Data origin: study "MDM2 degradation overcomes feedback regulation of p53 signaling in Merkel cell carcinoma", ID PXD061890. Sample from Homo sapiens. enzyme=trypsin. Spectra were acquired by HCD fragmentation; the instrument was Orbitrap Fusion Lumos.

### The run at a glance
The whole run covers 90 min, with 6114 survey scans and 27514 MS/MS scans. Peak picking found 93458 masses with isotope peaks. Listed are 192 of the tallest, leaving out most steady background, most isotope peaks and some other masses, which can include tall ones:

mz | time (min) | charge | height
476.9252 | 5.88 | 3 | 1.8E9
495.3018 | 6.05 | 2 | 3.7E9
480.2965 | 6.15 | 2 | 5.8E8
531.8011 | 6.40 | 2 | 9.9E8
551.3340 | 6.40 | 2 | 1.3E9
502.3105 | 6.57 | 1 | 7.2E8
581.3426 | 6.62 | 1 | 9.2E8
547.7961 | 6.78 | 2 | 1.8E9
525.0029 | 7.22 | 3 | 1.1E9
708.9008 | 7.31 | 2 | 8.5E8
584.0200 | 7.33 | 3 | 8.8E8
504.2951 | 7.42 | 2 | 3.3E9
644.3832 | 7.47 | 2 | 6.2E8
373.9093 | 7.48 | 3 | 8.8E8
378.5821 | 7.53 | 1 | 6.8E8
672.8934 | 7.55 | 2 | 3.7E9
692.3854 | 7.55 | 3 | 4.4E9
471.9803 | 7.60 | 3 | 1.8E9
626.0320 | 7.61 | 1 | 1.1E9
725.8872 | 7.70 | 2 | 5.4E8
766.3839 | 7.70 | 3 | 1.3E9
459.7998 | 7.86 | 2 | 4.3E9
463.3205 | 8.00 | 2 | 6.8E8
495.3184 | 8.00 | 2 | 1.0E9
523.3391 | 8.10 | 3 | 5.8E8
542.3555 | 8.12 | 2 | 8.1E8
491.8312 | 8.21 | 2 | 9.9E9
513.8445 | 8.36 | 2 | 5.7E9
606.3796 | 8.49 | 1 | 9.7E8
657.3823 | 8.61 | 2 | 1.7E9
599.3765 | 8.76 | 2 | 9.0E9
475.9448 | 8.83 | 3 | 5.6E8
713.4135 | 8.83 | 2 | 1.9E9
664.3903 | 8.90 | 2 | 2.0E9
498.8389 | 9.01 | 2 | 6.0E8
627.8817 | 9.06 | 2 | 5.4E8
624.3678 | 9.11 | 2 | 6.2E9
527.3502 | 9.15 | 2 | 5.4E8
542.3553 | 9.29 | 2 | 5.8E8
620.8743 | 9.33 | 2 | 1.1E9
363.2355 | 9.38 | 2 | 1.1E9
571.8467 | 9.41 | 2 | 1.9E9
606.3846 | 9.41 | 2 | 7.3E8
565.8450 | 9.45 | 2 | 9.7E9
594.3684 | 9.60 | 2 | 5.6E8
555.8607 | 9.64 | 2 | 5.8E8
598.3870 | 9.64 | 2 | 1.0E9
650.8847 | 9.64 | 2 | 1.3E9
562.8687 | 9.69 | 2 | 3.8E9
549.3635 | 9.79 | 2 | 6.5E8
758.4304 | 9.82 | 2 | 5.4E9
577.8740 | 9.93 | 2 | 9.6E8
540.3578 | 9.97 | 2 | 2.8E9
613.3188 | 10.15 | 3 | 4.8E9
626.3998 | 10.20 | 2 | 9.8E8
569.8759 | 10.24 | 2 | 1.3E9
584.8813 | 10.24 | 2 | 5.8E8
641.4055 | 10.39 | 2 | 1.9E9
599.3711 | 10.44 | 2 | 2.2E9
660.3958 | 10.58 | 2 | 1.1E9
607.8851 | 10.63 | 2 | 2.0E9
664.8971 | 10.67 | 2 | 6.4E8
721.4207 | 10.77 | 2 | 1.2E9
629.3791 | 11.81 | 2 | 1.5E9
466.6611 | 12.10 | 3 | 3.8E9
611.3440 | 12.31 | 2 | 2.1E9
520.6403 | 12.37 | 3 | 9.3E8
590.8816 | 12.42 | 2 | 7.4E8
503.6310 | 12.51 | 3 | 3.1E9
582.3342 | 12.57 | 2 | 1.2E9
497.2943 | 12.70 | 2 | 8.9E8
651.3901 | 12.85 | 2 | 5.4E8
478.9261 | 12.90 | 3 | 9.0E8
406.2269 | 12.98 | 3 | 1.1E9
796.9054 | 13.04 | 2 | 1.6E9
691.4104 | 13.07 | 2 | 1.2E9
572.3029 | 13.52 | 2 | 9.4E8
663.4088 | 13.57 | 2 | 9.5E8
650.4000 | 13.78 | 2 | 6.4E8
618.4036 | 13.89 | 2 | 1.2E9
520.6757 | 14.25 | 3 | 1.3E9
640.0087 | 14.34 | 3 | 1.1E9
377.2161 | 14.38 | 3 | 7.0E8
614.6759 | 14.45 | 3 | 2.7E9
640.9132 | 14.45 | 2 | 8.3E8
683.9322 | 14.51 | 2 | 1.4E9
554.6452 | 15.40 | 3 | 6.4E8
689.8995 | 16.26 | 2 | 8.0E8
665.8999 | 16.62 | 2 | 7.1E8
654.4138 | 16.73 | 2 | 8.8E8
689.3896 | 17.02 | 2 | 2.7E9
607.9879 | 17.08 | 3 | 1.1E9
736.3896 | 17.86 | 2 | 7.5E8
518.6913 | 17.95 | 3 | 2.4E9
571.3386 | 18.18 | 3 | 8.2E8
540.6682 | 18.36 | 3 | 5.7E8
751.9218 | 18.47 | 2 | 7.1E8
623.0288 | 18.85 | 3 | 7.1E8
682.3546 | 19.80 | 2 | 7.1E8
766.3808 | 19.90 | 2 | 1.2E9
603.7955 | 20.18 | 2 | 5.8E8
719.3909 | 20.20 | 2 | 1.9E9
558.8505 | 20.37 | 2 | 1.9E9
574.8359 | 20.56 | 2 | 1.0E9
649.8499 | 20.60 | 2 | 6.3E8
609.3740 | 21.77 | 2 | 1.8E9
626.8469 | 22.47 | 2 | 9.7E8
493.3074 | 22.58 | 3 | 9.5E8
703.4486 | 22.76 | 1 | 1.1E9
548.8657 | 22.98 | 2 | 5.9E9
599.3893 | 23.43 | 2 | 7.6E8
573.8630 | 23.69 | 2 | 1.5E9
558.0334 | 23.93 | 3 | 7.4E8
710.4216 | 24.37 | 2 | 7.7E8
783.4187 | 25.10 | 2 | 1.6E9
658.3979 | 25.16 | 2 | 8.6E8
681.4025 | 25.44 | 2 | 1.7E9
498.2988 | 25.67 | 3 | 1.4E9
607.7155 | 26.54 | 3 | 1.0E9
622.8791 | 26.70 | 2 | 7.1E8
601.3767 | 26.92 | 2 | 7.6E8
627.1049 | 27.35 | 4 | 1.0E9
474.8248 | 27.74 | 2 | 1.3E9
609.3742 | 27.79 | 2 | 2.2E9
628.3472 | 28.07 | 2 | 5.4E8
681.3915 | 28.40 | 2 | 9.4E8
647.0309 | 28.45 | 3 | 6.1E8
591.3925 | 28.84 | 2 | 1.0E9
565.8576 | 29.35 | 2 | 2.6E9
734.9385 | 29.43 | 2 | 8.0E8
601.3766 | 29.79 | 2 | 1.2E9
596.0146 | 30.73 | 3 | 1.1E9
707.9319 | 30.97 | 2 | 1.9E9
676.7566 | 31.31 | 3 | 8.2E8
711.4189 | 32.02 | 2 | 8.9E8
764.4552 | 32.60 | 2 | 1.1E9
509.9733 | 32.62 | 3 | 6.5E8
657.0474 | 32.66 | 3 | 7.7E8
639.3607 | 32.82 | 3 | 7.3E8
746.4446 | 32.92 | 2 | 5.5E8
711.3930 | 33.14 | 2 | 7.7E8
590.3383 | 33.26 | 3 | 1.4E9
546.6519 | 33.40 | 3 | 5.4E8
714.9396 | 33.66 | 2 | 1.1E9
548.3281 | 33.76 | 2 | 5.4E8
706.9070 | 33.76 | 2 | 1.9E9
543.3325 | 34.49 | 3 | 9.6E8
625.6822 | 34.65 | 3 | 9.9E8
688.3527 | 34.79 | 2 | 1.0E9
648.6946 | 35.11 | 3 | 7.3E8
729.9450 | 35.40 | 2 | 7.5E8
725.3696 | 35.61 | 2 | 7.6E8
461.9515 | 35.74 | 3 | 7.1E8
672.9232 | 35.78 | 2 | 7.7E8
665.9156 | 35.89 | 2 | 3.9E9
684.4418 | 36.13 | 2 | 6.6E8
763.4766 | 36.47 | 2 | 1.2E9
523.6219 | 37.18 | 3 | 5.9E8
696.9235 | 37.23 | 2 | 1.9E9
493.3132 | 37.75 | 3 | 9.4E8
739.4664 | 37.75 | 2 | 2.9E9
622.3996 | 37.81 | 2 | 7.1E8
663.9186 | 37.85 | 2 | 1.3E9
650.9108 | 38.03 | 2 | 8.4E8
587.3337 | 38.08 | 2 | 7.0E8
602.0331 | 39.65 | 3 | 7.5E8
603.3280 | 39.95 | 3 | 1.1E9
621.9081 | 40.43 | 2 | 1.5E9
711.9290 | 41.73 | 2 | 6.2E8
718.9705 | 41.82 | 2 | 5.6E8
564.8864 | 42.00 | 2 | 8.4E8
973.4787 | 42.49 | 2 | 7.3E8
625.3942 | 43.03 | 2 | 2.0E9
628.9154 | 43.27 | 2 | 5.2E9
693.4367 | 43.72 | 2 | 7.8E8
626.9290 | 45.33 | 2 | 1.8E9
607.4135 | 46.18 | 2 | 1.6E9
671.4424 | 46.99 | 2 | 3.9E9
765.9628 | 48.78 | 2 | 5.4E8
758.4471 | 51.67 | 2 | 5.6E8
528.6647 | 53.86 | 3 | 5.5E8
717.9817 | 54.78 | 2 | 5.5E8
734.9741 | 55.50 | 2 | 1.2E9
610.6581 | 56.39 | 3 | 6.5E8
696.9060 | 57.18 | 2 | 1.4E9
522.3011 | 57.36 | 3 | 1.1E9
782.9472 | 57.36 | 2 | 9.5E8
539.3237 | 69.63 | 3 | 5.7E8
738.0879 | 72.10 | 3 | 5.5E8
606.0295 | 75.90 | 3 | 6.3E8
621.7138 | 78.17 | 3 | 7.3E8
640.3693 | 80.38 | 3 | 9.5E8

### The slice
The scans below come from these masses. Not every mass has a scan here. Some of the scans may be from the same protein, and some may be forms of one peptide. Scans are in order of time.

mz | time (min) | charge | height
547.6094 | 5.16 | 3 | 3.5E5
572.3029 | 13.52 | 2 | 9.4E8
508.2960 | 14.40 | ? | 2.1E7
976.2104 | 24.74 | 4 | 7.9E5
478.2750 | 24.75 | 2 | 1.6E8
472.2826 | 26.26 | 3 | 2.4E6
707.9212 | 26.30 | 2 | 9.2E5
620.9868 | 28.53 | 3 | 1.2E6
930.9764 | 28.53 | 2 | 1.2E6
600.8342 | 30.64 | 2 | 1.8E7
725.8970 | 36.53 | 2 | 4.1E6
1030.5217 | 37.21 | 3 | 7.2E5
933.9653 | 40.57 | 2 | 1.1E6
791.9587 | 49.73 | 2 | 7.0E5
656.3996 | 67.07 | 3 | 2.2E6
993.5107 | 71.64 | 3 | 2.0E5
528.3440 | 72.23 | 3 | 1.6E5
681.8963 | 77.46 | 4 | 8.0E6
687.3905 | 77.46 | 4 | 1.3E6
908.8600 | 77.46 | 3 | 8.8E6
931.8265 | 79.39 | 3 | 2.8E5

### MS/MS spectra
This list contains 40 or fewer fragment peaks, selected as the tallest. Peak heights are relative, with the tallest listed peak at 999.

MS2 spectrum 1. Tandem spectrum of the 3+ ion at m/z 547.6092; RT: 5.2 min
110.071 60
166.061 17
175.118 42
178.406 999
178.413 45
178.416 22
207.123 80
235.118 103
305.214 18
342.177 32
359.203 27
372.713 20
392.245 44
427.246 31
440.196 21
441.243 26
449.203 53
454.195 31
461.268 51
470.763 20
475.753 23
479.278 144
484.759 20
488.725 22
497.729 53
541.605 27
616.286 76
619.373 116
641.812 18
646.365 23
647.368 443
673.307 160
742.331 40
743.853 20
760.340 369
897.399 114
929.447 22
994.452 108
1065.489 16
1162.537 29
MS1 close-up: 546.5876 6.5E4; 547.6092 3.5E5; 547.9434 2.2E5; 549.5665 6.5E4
Peak annotations: 110.071 [imm. H] | 175.118 [y1+] | 207.123 [int. PH-CO] | 235.118 [int. PH] | 305.214 [tag ion] | 342.177 [y3-NH3+] | 359.203 [y3+] | 392.245 [b1+] | 440.196 [y8-H2O++] | 441.243 [b6++] | 449.203 [y8++] | 461.268 [b2-H2O+] | 475.753 [b7-H2O++] | 479.278 [b2+] | 484.759 [b7++] | 488.725 [y9-H2O++] | 497.729 [y9++] | 541.605 [p-H2O+++] | 616.286 [y5+] | 619.373 [a4+] | 641.812 [b10++] | 647.368 [b4+] | 673.307 [y6+] | 742.331 [y7-H2O+] | 760.340 [y7+] | 897.399 [y8+] | 994.452 [y9+] | 1065.489 [y10+] | 1162.537 [y11+]
ID: [+304.2071]-SSPAPHSGPC[+57.0215]PSR (99%)

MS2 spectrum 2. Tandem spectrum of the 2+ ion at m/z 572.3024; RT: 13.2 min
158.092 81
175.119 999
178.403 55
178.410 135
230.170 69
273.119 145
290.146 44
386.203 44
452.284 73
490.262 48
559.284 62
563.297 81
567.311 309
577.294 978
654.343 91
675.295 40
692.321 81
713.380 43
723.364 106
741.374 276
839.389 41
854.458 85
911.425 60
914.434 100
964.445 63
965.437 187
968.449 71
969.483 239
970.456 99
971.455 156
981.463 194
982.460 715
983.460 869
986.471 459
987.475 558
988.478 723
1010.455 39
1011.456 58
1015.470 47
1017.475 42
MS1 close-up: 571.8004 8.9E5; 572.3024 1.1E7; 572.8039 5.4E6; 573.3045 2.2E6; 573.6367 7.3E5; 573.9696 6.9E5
Peak annotations: 158.092 [y1-NH3+] | 175.119 [y1+] | 273.119 [y2-NH3+] | 290.146 [y2+] | 386.203 [y3-NH3+] | 452.284 [b1+] | 490.262 [y4+] | 559.284 [y5-H2O+] | 563.297 [p-H2O++] | 567.311 [b2+] | 577.294 [y5+] | 654.343 [b3+] | 675.295 [y6-NH3+] | 692.321 [y6+] | 713.380 [a4+] | 723.364 [b4-H2O+] | 741.374 [b4+] | 854.458 [b5+] | 969.483 [b6+]
ID: [+304.2071]-FDSSLDR (99%)

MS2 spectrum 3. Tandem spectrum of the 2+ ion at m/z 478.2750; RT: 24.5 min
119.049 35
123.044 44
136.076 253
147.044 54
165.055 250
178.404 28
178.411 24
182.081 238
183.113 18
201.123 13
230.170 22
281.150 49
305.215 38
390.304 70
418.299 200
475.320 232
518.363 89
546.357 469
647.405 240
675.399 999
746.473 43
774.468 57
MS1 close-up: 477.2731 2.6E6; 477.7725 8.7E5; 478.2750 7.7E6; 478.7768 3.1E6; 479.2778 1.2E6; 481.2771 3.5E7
Peak annotations: none
ID: unknown

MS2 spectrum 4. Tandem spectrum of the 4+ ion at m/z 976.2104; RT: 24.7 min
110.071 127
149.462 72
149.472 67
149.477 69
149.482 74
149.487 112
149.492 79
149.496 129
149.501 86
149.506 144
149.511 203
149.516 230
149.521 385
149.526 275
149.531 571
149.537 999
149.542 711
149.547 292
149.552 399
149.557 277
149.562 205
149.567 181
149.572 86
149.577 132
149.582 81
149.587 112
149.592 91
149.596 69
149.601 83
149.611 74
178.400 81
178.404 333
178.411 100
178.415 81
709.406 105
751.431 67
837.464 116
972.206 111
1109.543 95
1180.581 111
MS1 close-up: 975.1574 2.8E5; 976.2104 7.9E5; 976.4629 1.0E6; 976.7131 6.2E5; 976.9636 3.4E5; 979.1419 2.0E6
Peak annotations: 110.071 [imm. H] | 709.406 [y3+] | 751.431 [b4+] | 837.464 [y4+] | 1109.543 [b8+] | 1180.581 [b9+]
ID: [+304.2071]-AFLDGDADAHQNNSTSSNSDSGIGNFHQEEK[+304.2071] picked at isotope +1 (55%)

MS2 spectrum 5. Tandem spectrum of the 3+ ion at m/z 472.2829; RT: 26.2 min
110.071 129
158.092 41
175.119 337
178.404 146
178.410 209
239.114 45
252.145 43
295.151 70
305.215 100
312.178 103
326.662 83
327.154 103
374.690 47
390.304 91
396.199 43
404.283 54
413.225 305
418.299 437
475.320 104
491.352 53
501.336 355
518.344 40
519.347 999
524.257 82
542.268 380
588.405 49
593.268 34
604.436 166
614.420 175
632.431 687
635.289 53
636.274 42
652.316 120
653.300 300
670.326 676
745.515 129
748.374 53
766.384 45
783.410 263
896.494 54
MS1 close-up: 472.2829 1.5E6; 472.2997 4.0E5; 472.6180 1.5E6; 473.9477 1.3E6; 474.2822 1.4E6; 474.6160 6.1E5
Peak annotations: 110.071 [imm. H] | 158.092 [y1-NH3+] | 175.119 [y1+] | 239.114 [int. TH] | 295.151 [y2-NH3+] | 305.215 [tag ion] | 312.178 [y2+] | 326.662 [y5-H2O++] | 327.154 [y5-NH3++] | 390.304 [a1+] | 396.199 [y3-NH3+] | 413.225 [y3+] | 418.299 [b1+] | 491.352 [a2+] | 501.336 [b2-H2O+] | 519.347 [b2+] | 524.257 [y4-H2O+] | 542.268 [y4+] | 604.436 [a3+] | 614.420 [b3-H2O+] | 632.431 [b3+] | 652.316 [y5-H2O+] | 653.300 [y5-NH3+] | 670.326 [y5+] | 745.515 [b4+] | 766.384 [y6-NH3+] | 783.410 [y6+] | 896.494 [y7+]
ID: [+304.2071]-LTLLQETHR (99%)

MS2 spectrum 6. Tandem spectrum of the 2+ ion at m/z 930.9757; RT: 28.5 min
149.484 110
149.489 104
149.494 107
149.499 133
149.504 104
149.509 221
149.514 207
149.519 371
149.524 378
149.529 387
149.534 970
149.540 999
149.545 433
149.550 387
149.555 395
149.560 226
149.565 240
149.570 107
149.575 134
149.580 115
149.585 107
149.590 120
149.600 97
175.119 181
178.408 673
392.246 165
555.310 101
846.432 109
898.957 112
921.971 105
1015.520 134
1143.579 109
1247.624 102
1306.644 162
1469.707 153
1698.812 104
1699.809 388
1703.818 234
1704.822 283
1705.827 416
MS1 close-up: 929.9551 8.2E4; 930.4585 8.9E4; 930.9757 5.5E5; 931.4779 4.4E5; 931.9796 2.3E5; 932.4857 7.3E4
Peak annotations: 175.119 [y1+] | 392.246 [b1+] | 555.310 [b2+] | 846.432 [b4+] | 921.971 [p-H2O++] | 1015.520 [y8+] | 1143.579 [y9+] | 1247.624 [b8+] | 1306.644 [y10+] | 1469.707 [y11+]
ID: [+304.2071]-SYYQSSVQYLYR (90%)

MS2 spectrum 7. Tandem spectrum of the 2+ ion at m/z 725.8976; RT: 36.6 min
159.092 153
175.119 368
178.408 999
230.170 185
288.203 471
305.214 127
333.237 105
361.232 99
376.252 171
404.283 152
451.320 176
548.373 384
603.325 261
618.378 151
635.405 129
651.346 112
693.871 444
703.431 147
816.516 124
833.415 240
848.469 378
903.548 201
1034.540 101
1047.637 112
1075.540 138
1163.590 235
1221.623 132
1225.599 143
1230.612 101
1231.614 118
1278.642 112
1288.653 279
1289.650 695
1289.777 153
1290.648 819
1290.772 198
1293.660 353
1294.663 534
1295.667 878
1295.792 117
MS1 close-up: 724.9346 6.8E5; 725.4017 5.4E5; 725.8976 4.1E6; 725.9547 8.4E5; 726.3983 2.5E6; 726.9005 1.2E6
Peak annotations: 159.092 [imm. W] | 175.119 [y1+] | 288.203 [y2+] | 305.214 [tag ion] | 376.252 [b1+] | 603.325 [y4+] | 618.378 [b3+] | 833.415 [y6+] | 848.469 [b5+] | 1034.540 [b6+] | 1075.540 [y8+] | 1163.590 [b7+]
ID: [+304.2071]-ALETEWELR (99%)

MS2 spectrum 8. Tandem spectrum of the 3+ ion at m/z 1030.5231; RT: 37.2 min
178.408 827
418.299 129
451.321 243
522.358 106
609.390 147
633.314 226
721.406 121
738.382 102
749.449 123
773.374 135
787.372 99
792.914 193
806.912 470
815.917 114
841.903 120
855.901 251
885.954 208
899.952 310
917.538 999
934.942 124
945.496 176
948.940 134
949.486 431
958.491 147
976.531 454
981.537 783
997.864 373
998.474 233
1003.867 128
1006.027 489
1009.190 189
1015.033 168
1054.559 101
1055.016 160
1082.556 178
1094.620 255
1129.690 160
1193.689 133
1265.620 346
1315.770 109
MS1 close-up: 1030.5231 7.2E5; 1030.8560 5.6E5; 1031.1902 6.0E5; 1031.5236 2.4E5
Peak annotations: 418.299 [b1+] | 451.321 [y1+] | 522.358 [y2+] | 609.390 [y3+] | 633.314 [b10-H3PO4++] | 721.406 [b4+] | 738.382 [b12-H3PO4++] | 749.449 [y5-CH4SO+] | 787.372 [b12++] | 806.912 [b13-H3PO4++] | 855.901 [b13++] | 899.952 [b14-H3PO4++] | 917.538 [y7-CH4SO+] | 945.496 [b6+] | 948.940 [b14++] | 949.486 [b15-H3PO4++] | 981.537 [y7+] | 997.864 [p-H3PO4+++] | 998.474 [b15++] | 1006.027 [b16-H3PO4++] | 1009.190 [p-CH4SO+++] | 1054.559 [b17-H3PO4++] | 1055.016 [b16++] | 1082.556 [b7+] | 1094.620 [y8+] | 1129.690 [y9-CH4SO+] | 1193.689 [y9+] | 1265.620 [b10-H3PO4+] | 1315.770 [y10-CH4SO+]
ID: [+304.2071]-LSSESHHGGS[+79.9663]PIHWVLPAGM[+15.9949]SAK[+304.2071] (95%)

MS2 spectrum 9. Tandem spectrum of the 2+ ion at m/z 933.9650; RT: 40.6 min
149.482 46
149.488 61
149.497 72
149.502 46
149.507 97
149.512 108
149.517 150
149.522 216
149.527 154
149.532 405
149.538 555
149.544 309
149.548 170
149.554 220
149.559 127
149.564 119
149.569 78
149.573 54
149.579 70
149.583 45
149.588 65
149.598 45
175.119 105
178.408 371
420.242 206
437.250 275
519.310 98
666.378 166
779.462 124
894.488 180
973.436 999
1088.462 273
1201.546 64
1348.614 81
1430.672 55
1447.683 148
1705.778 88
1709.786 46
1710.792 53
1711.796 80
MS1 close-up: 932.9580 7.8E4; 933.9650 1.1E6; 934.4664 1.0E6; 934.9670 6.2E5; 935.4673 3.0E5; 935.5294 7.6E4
Peak annotations: 175.119 [y1+] | 420.242 [b1+] | 437.250 [y3+] | 519.310 [b2+] | 666.378 [b3+] | 779.462 [b4+] | 894.488 [b5+] | 973.436 [y8+] | 1088.462 [y9+] | 1201.546 [y10+] | 1348.614 [y11+] | 1430.672 [b10+] | 1447.683 [y12+]
ID: [+304.2071]-DVFLN[+0.9840]GSYNDYVR (99%)

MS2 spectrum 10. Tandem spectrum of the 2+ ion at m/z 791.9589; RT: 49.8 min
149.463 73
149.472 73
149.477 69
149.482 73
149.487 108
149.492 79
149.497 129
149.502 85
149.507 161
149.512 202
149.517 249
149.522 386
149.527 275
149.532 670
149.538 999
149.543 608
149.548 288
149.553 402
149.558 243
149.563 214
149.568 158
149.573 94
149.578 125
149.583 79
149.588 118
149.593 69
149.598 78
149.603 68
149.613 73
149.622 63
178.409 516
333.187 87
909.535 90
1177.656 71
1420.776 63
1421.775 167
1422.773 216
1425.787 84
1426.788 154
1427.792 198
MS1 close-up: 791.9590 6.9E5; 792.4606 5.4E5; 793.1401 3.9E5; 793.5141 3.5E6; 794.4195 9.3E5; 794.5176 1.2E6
Peak annotations: 333.187 [y3+] | 909.535 [b5+] | 1177.656 [y10+]
ID: [+304.2071]-TINLYLVETGR (50%)

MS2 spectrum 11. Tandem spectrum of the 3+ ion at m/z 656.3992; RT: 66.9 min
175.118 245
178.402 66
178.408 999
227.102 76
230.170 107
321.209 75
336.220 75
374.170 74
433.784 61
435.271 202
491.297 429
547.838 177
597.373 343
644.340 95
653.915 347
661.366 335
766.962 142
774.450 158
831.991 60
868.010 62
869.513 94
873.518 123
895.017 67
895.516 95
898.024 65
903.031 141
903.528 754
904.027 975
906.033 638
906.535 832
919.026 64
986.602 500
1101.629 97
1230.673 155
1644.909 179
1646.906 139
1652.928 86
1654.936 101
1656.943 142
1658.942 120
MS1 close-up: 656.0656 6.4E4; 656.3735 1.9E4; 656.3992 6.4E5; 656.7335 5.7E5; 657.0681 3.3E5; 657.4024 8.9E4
Peak annotations: 175.118 [y1+] | 374.170 [int. PEF] | 433.784 [b2++] | 435.271 [y3+] | 491.297 [b3++] | 547.838 [b4++] | 597.373 [b5++] | 644.340 [y5-NH3+] | 653.915 [b6++] | 661.366 [y5+] | 766.962 [b8++] | 774.450 [y6+] | 873.518 [y7+] | 986.602 [y8+] | 1101.629 [y9+] | 1230.673 [y10+]
ID: [+304.2071]-K[+304.2071]EDLVLPEFLR (99%)

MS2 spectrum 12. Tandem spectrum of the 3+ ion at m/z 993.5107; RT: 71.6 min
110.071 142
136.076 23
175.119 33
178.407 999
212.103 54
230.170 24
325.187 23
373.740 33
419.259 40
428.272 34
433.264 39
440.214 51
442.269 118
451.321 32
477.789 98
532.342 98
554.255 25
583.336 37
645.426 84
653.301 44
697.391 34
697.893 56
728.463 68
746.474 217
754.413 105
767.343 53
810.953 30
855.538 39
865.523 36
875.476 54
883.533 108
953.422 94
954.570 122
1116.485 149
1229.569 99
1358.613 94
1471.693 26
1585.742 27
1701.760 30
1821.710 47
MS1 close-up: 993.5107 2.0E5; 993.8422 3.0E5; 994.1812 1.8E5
Peak annotations: 110.071 [imm. H] | 136.076 [imm. Y] | 175.119 [y1+] | 212.103 [int. PN] | 325.187 [int. PNL] | 419.259 [b1+] | 433.264 [b5-H2O++] | 440.214 [int. PNLD] | 442.269 [b5++] | 477.789 [b6++] | 532.342 [b2+] | 554.255 [int. PNLDN] | 583.336 [b8++] | 645.426 [b3+] | 653.301 [y5+] | 697.391 [b10++] | 697.893 [b10++ 13C] | 728.463 [b4-H2O+] | 746.474 [b4+] | 754.413 [b11++] | 767.343 [y6+] | 810.953 [b12++] | 855.538 [a5+] | 865.523 [b5-H2O+] | 875.476 [b13++] | 883.533 [b5+] | 953.422 [y7+] | 954.570 [b6+] | 1116.485 [y8+] | 1229.569 [y9+] | 1358.613 [y10+] | 1471.693 [y11+] | 1585.742 [y12+]
ID: [+304.2071]-NIITHAPNLDNIELYWNSYNNR (99%)

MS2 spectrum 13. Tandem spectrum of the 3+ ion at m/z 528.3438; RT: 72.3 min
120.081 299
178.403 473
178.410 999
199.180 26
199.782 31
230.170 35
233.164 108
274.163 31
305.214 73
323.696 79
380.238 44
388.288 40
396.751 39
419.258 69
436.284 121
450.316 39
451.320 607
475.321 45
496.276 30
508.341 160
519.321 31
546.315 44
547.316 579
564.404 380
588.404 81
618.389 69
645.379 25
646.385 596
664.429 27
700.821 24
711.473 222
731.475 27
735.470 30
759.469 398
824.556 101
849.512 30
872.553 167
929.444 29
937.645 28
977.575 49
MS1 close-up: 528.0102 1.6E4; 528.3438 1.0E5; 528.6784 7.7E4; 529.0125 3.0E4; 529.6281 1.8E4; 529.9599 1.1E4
Peak annotations: 120.081 [imm. F] | 305.214 [tag ion] | 419.258 [b1+] | 451.320 [y1+] | 519.321 [a2+] | 547.316 [b2+] | 564.404 [y2+] | 618.389 [a3+] | 646.385 [b3+] | 711.473 [y3+] | 731.475 [a4+] | 759.469 [b4+] | 824.556 [y4+] | 872.553 [b5+] | 937.645 [y5+]
ID: [+304.2071]-NQVLLFLK[+304.2071] (99%)

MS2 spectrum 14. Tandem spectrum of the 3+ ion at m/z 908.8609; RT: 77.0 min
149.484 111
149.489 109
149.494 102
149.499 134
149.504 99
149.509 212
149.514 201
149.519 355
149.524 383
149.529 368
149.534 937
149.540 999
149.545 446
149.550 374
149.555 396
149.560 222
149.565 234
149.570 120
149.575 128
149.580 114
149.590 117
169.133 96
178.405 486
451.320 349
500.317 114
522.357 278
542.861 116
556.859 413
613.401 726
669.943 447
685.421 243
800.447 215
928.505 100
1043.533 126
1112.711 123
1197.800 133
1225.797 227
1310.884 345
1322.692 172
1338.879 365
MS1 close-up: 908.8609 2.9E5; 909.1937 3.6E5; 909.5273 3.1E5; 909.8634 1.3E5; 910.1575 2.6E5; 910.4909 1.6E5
Peak annotations: 451.320 [y1+] | 500.317 [b6++] | 522.357 [y2+] | 556.859 [b7++] | 613.401 [b8++] | 669.943 [b9++] | 685.421 [y3+] | 800.447 [y4+] | 928.505 [y5+] | 1043.533 [y6+] | 1112.711 [b7+] | 1197.800 [a8+] | 1225.797 [b8+] | 1310.884 [a9+] | 1322.692 [y9-CH4SO+] | 1338.879 [b9+]
ID: [+304.2071]-RPILQSLLLPVM[+15.9949]DQDYAK[+304.2071] (99%)

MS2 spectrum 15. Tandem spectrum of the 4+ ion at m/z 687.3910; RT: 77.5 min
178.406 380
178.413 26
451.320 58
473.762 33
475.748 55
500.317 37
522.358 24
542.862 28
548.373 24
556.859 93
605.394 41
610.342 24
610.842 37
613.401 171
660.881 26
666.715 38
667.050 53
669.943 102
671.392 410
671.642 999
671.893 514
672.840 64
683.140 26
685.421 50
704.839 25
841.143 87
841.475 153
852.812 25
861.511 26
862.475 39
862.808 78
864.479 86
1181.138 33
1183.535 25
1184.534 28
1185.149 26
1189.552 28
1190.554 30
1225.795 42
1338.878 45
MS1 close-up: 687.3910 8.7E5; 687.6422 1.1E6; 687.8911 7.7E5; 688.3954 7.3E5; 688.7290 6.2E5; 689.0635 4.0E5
Peak annotations: 451.320 [y1+] | 475.748 [y5++] | 500.317 [b6++] | 522.358 [y2+] | 556.859 [b7++] | 613.401 [b8++] | 669.943 [b9++] | 671.392 [p-CH4SO++++] | 671.642 [p-CH4SO++++ 13C] | 671.893 [p-CH4SO++++ 13C2] | 672.840 [y9-CH4SO++] | 683.140 [p-NH3++++] | 685.421 [y3+] | 704.839 [y9++] | 1225.795 [b8+] | 1338.878 [b9+]
ID: [+304.2071]-RPILQSLLLPVM[+15.9949]DQDYAK[+304.2071] plus a sodium ion in place of a proton (+21.982 Da), site not determined (40%)

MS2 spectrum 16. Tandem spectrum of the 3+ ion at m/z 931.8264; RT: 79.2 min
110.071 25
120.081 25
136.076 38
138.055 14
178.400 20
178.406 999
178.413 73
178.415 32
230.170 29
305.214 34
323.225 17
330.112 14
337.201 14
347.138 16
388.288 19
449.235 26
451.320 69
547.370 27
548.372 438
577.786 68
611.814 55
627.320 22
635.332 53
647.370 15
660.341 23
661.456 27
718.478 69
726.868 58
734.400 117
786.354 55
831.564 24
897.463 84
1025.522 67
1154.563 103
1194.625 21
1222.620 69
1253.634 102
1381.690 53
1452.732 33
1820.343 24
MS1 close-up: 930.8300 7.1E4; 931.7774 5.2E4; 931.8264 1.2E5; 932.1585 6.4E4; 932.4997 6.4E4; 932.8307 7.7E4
Peak annotations: 120.081 [imm. F] | 136.076 [imm. Y] | 305.214 [tag ion] | 347.138 [int. QAM[+15.9949]] | 451.320 [y1+] | 548.372 [y2+] | 635.332 [b3+] | 661.456 [y3+] | 718.478 [y4+] | 734.400 [b4+] | 831.564 [y5+] | 897.463 [b5+] | 1025.522 [b6+] | 1154.563 [b7+] | 1253.634 [b8+] | 1381.690 [b9+] | 1452.732 [b10+]
ID: [+304.2071]-NSEVYQEVQAM[+15.9949]FDTLGIPK[+304.2071] (99%)

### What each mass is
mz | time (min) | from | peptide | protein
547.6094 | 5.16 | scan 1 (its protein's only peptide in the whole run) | [+304.2071]-SSPAPHSGPC[+57.0215]PSR | PRR5 (rests on one peptide)
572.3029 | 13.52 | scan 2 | [+304.2071]-FDSSLDR | FKBP4
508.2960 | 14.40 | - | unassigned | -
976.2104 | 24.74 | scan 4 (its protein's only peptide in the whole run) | [+304.2071]-AFLDGDADAHQNNSTSSNSDSGIGNFHQEEK[+304.2071] picked at isotope +1 (uncertain) | RGS12, if the peptide is right (rests on one peptide)
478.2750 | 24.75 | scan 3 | unassigned | -
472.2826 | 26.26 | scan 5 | [+304.2071]-LTLLQETHR | GCFC2
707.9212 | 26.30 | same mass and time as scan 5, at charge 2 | [+304.2071]-LTLLQETHR | GCFC2
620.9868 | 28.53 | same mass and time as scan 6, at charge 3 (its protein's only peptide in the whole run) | [+304.2071]-SYYQSSVQYLYR | DNAAF5 (rests on one peptide)
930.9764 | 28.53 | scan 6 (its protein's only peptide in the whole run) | [+304.2071]-SYYQSSVQYLYR | DNAAF5 (rests on one peptide)
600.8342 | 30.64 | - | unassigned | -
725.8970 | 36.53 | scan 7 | [+304.2071]-ALETEWELR | EMC1
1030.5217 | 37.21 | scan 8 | [+304.2071]-LSSESHHGGS[+79.9663]PIHWVLPAGM[+15.9949]SAK[+304.2071] | YTHDC1
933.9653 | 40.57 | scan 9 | [+304.2071]-DVFLN[+0.9840]GSYNDYVR | YTHDC1
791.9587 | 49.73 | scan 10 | [+304.2071]-TINLYLVETGR (uncertain) | EMC1, if the peptide is right
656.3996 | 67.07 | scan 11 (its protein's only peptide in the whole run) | [+304.2071]-K[+304.2071]EDLVLPEFLR | RGS12 (rests on one peptide)
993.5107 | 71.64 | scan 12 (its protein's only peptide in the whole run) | [+304.2071]-NIITHAPNLDNIELYWNSYNNR | NDRG2 (rests on one peptide)
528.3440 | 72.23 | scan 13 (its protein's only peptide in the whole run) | [+304.2071]-NQVLLFLK[+304.2071] | MIGA1 (rests on one peptide)
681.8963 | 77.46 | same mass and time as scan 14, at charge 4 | [+304.2071]-RPILQSLLLPVM[+15.9949]DQDYAK[+304.2071] | EMC1
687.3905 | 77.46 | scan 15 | [+304.2071]-RPILQSLLLPVM[+15.9949]DQDYAK[+304.2071] and a sodium ion in place of a proton (+21.982 Da), position not fixed by the fragments (only a guess) | EMC1, if the peptide is right
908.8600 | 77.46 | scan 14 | [+304.2071]-RPILQSLLLPVM[+15.9949]DQDYAK[+304.2071] | EMC1
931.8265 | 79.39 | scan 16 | [+304.2071]-NSEVYQEVQAM[+15.9949]FDTLGIPK[+304.2071] | FAM98B

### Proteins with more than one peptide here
- Scans 7 and 14: 2 peptides of ER membrane protein complex subunit 1 (EMC1, Q8N766). These scans cover residues 249-257 and 621-638 of its 993 residues. Scans 10 and 15 may belong here too.
- Scans 8 and 9: 2 peptides of YTH domain-containing protein 1 (YTHDC1, Q96MU7). These scans cover residues 415-437 and 582-594 of its 727 residues.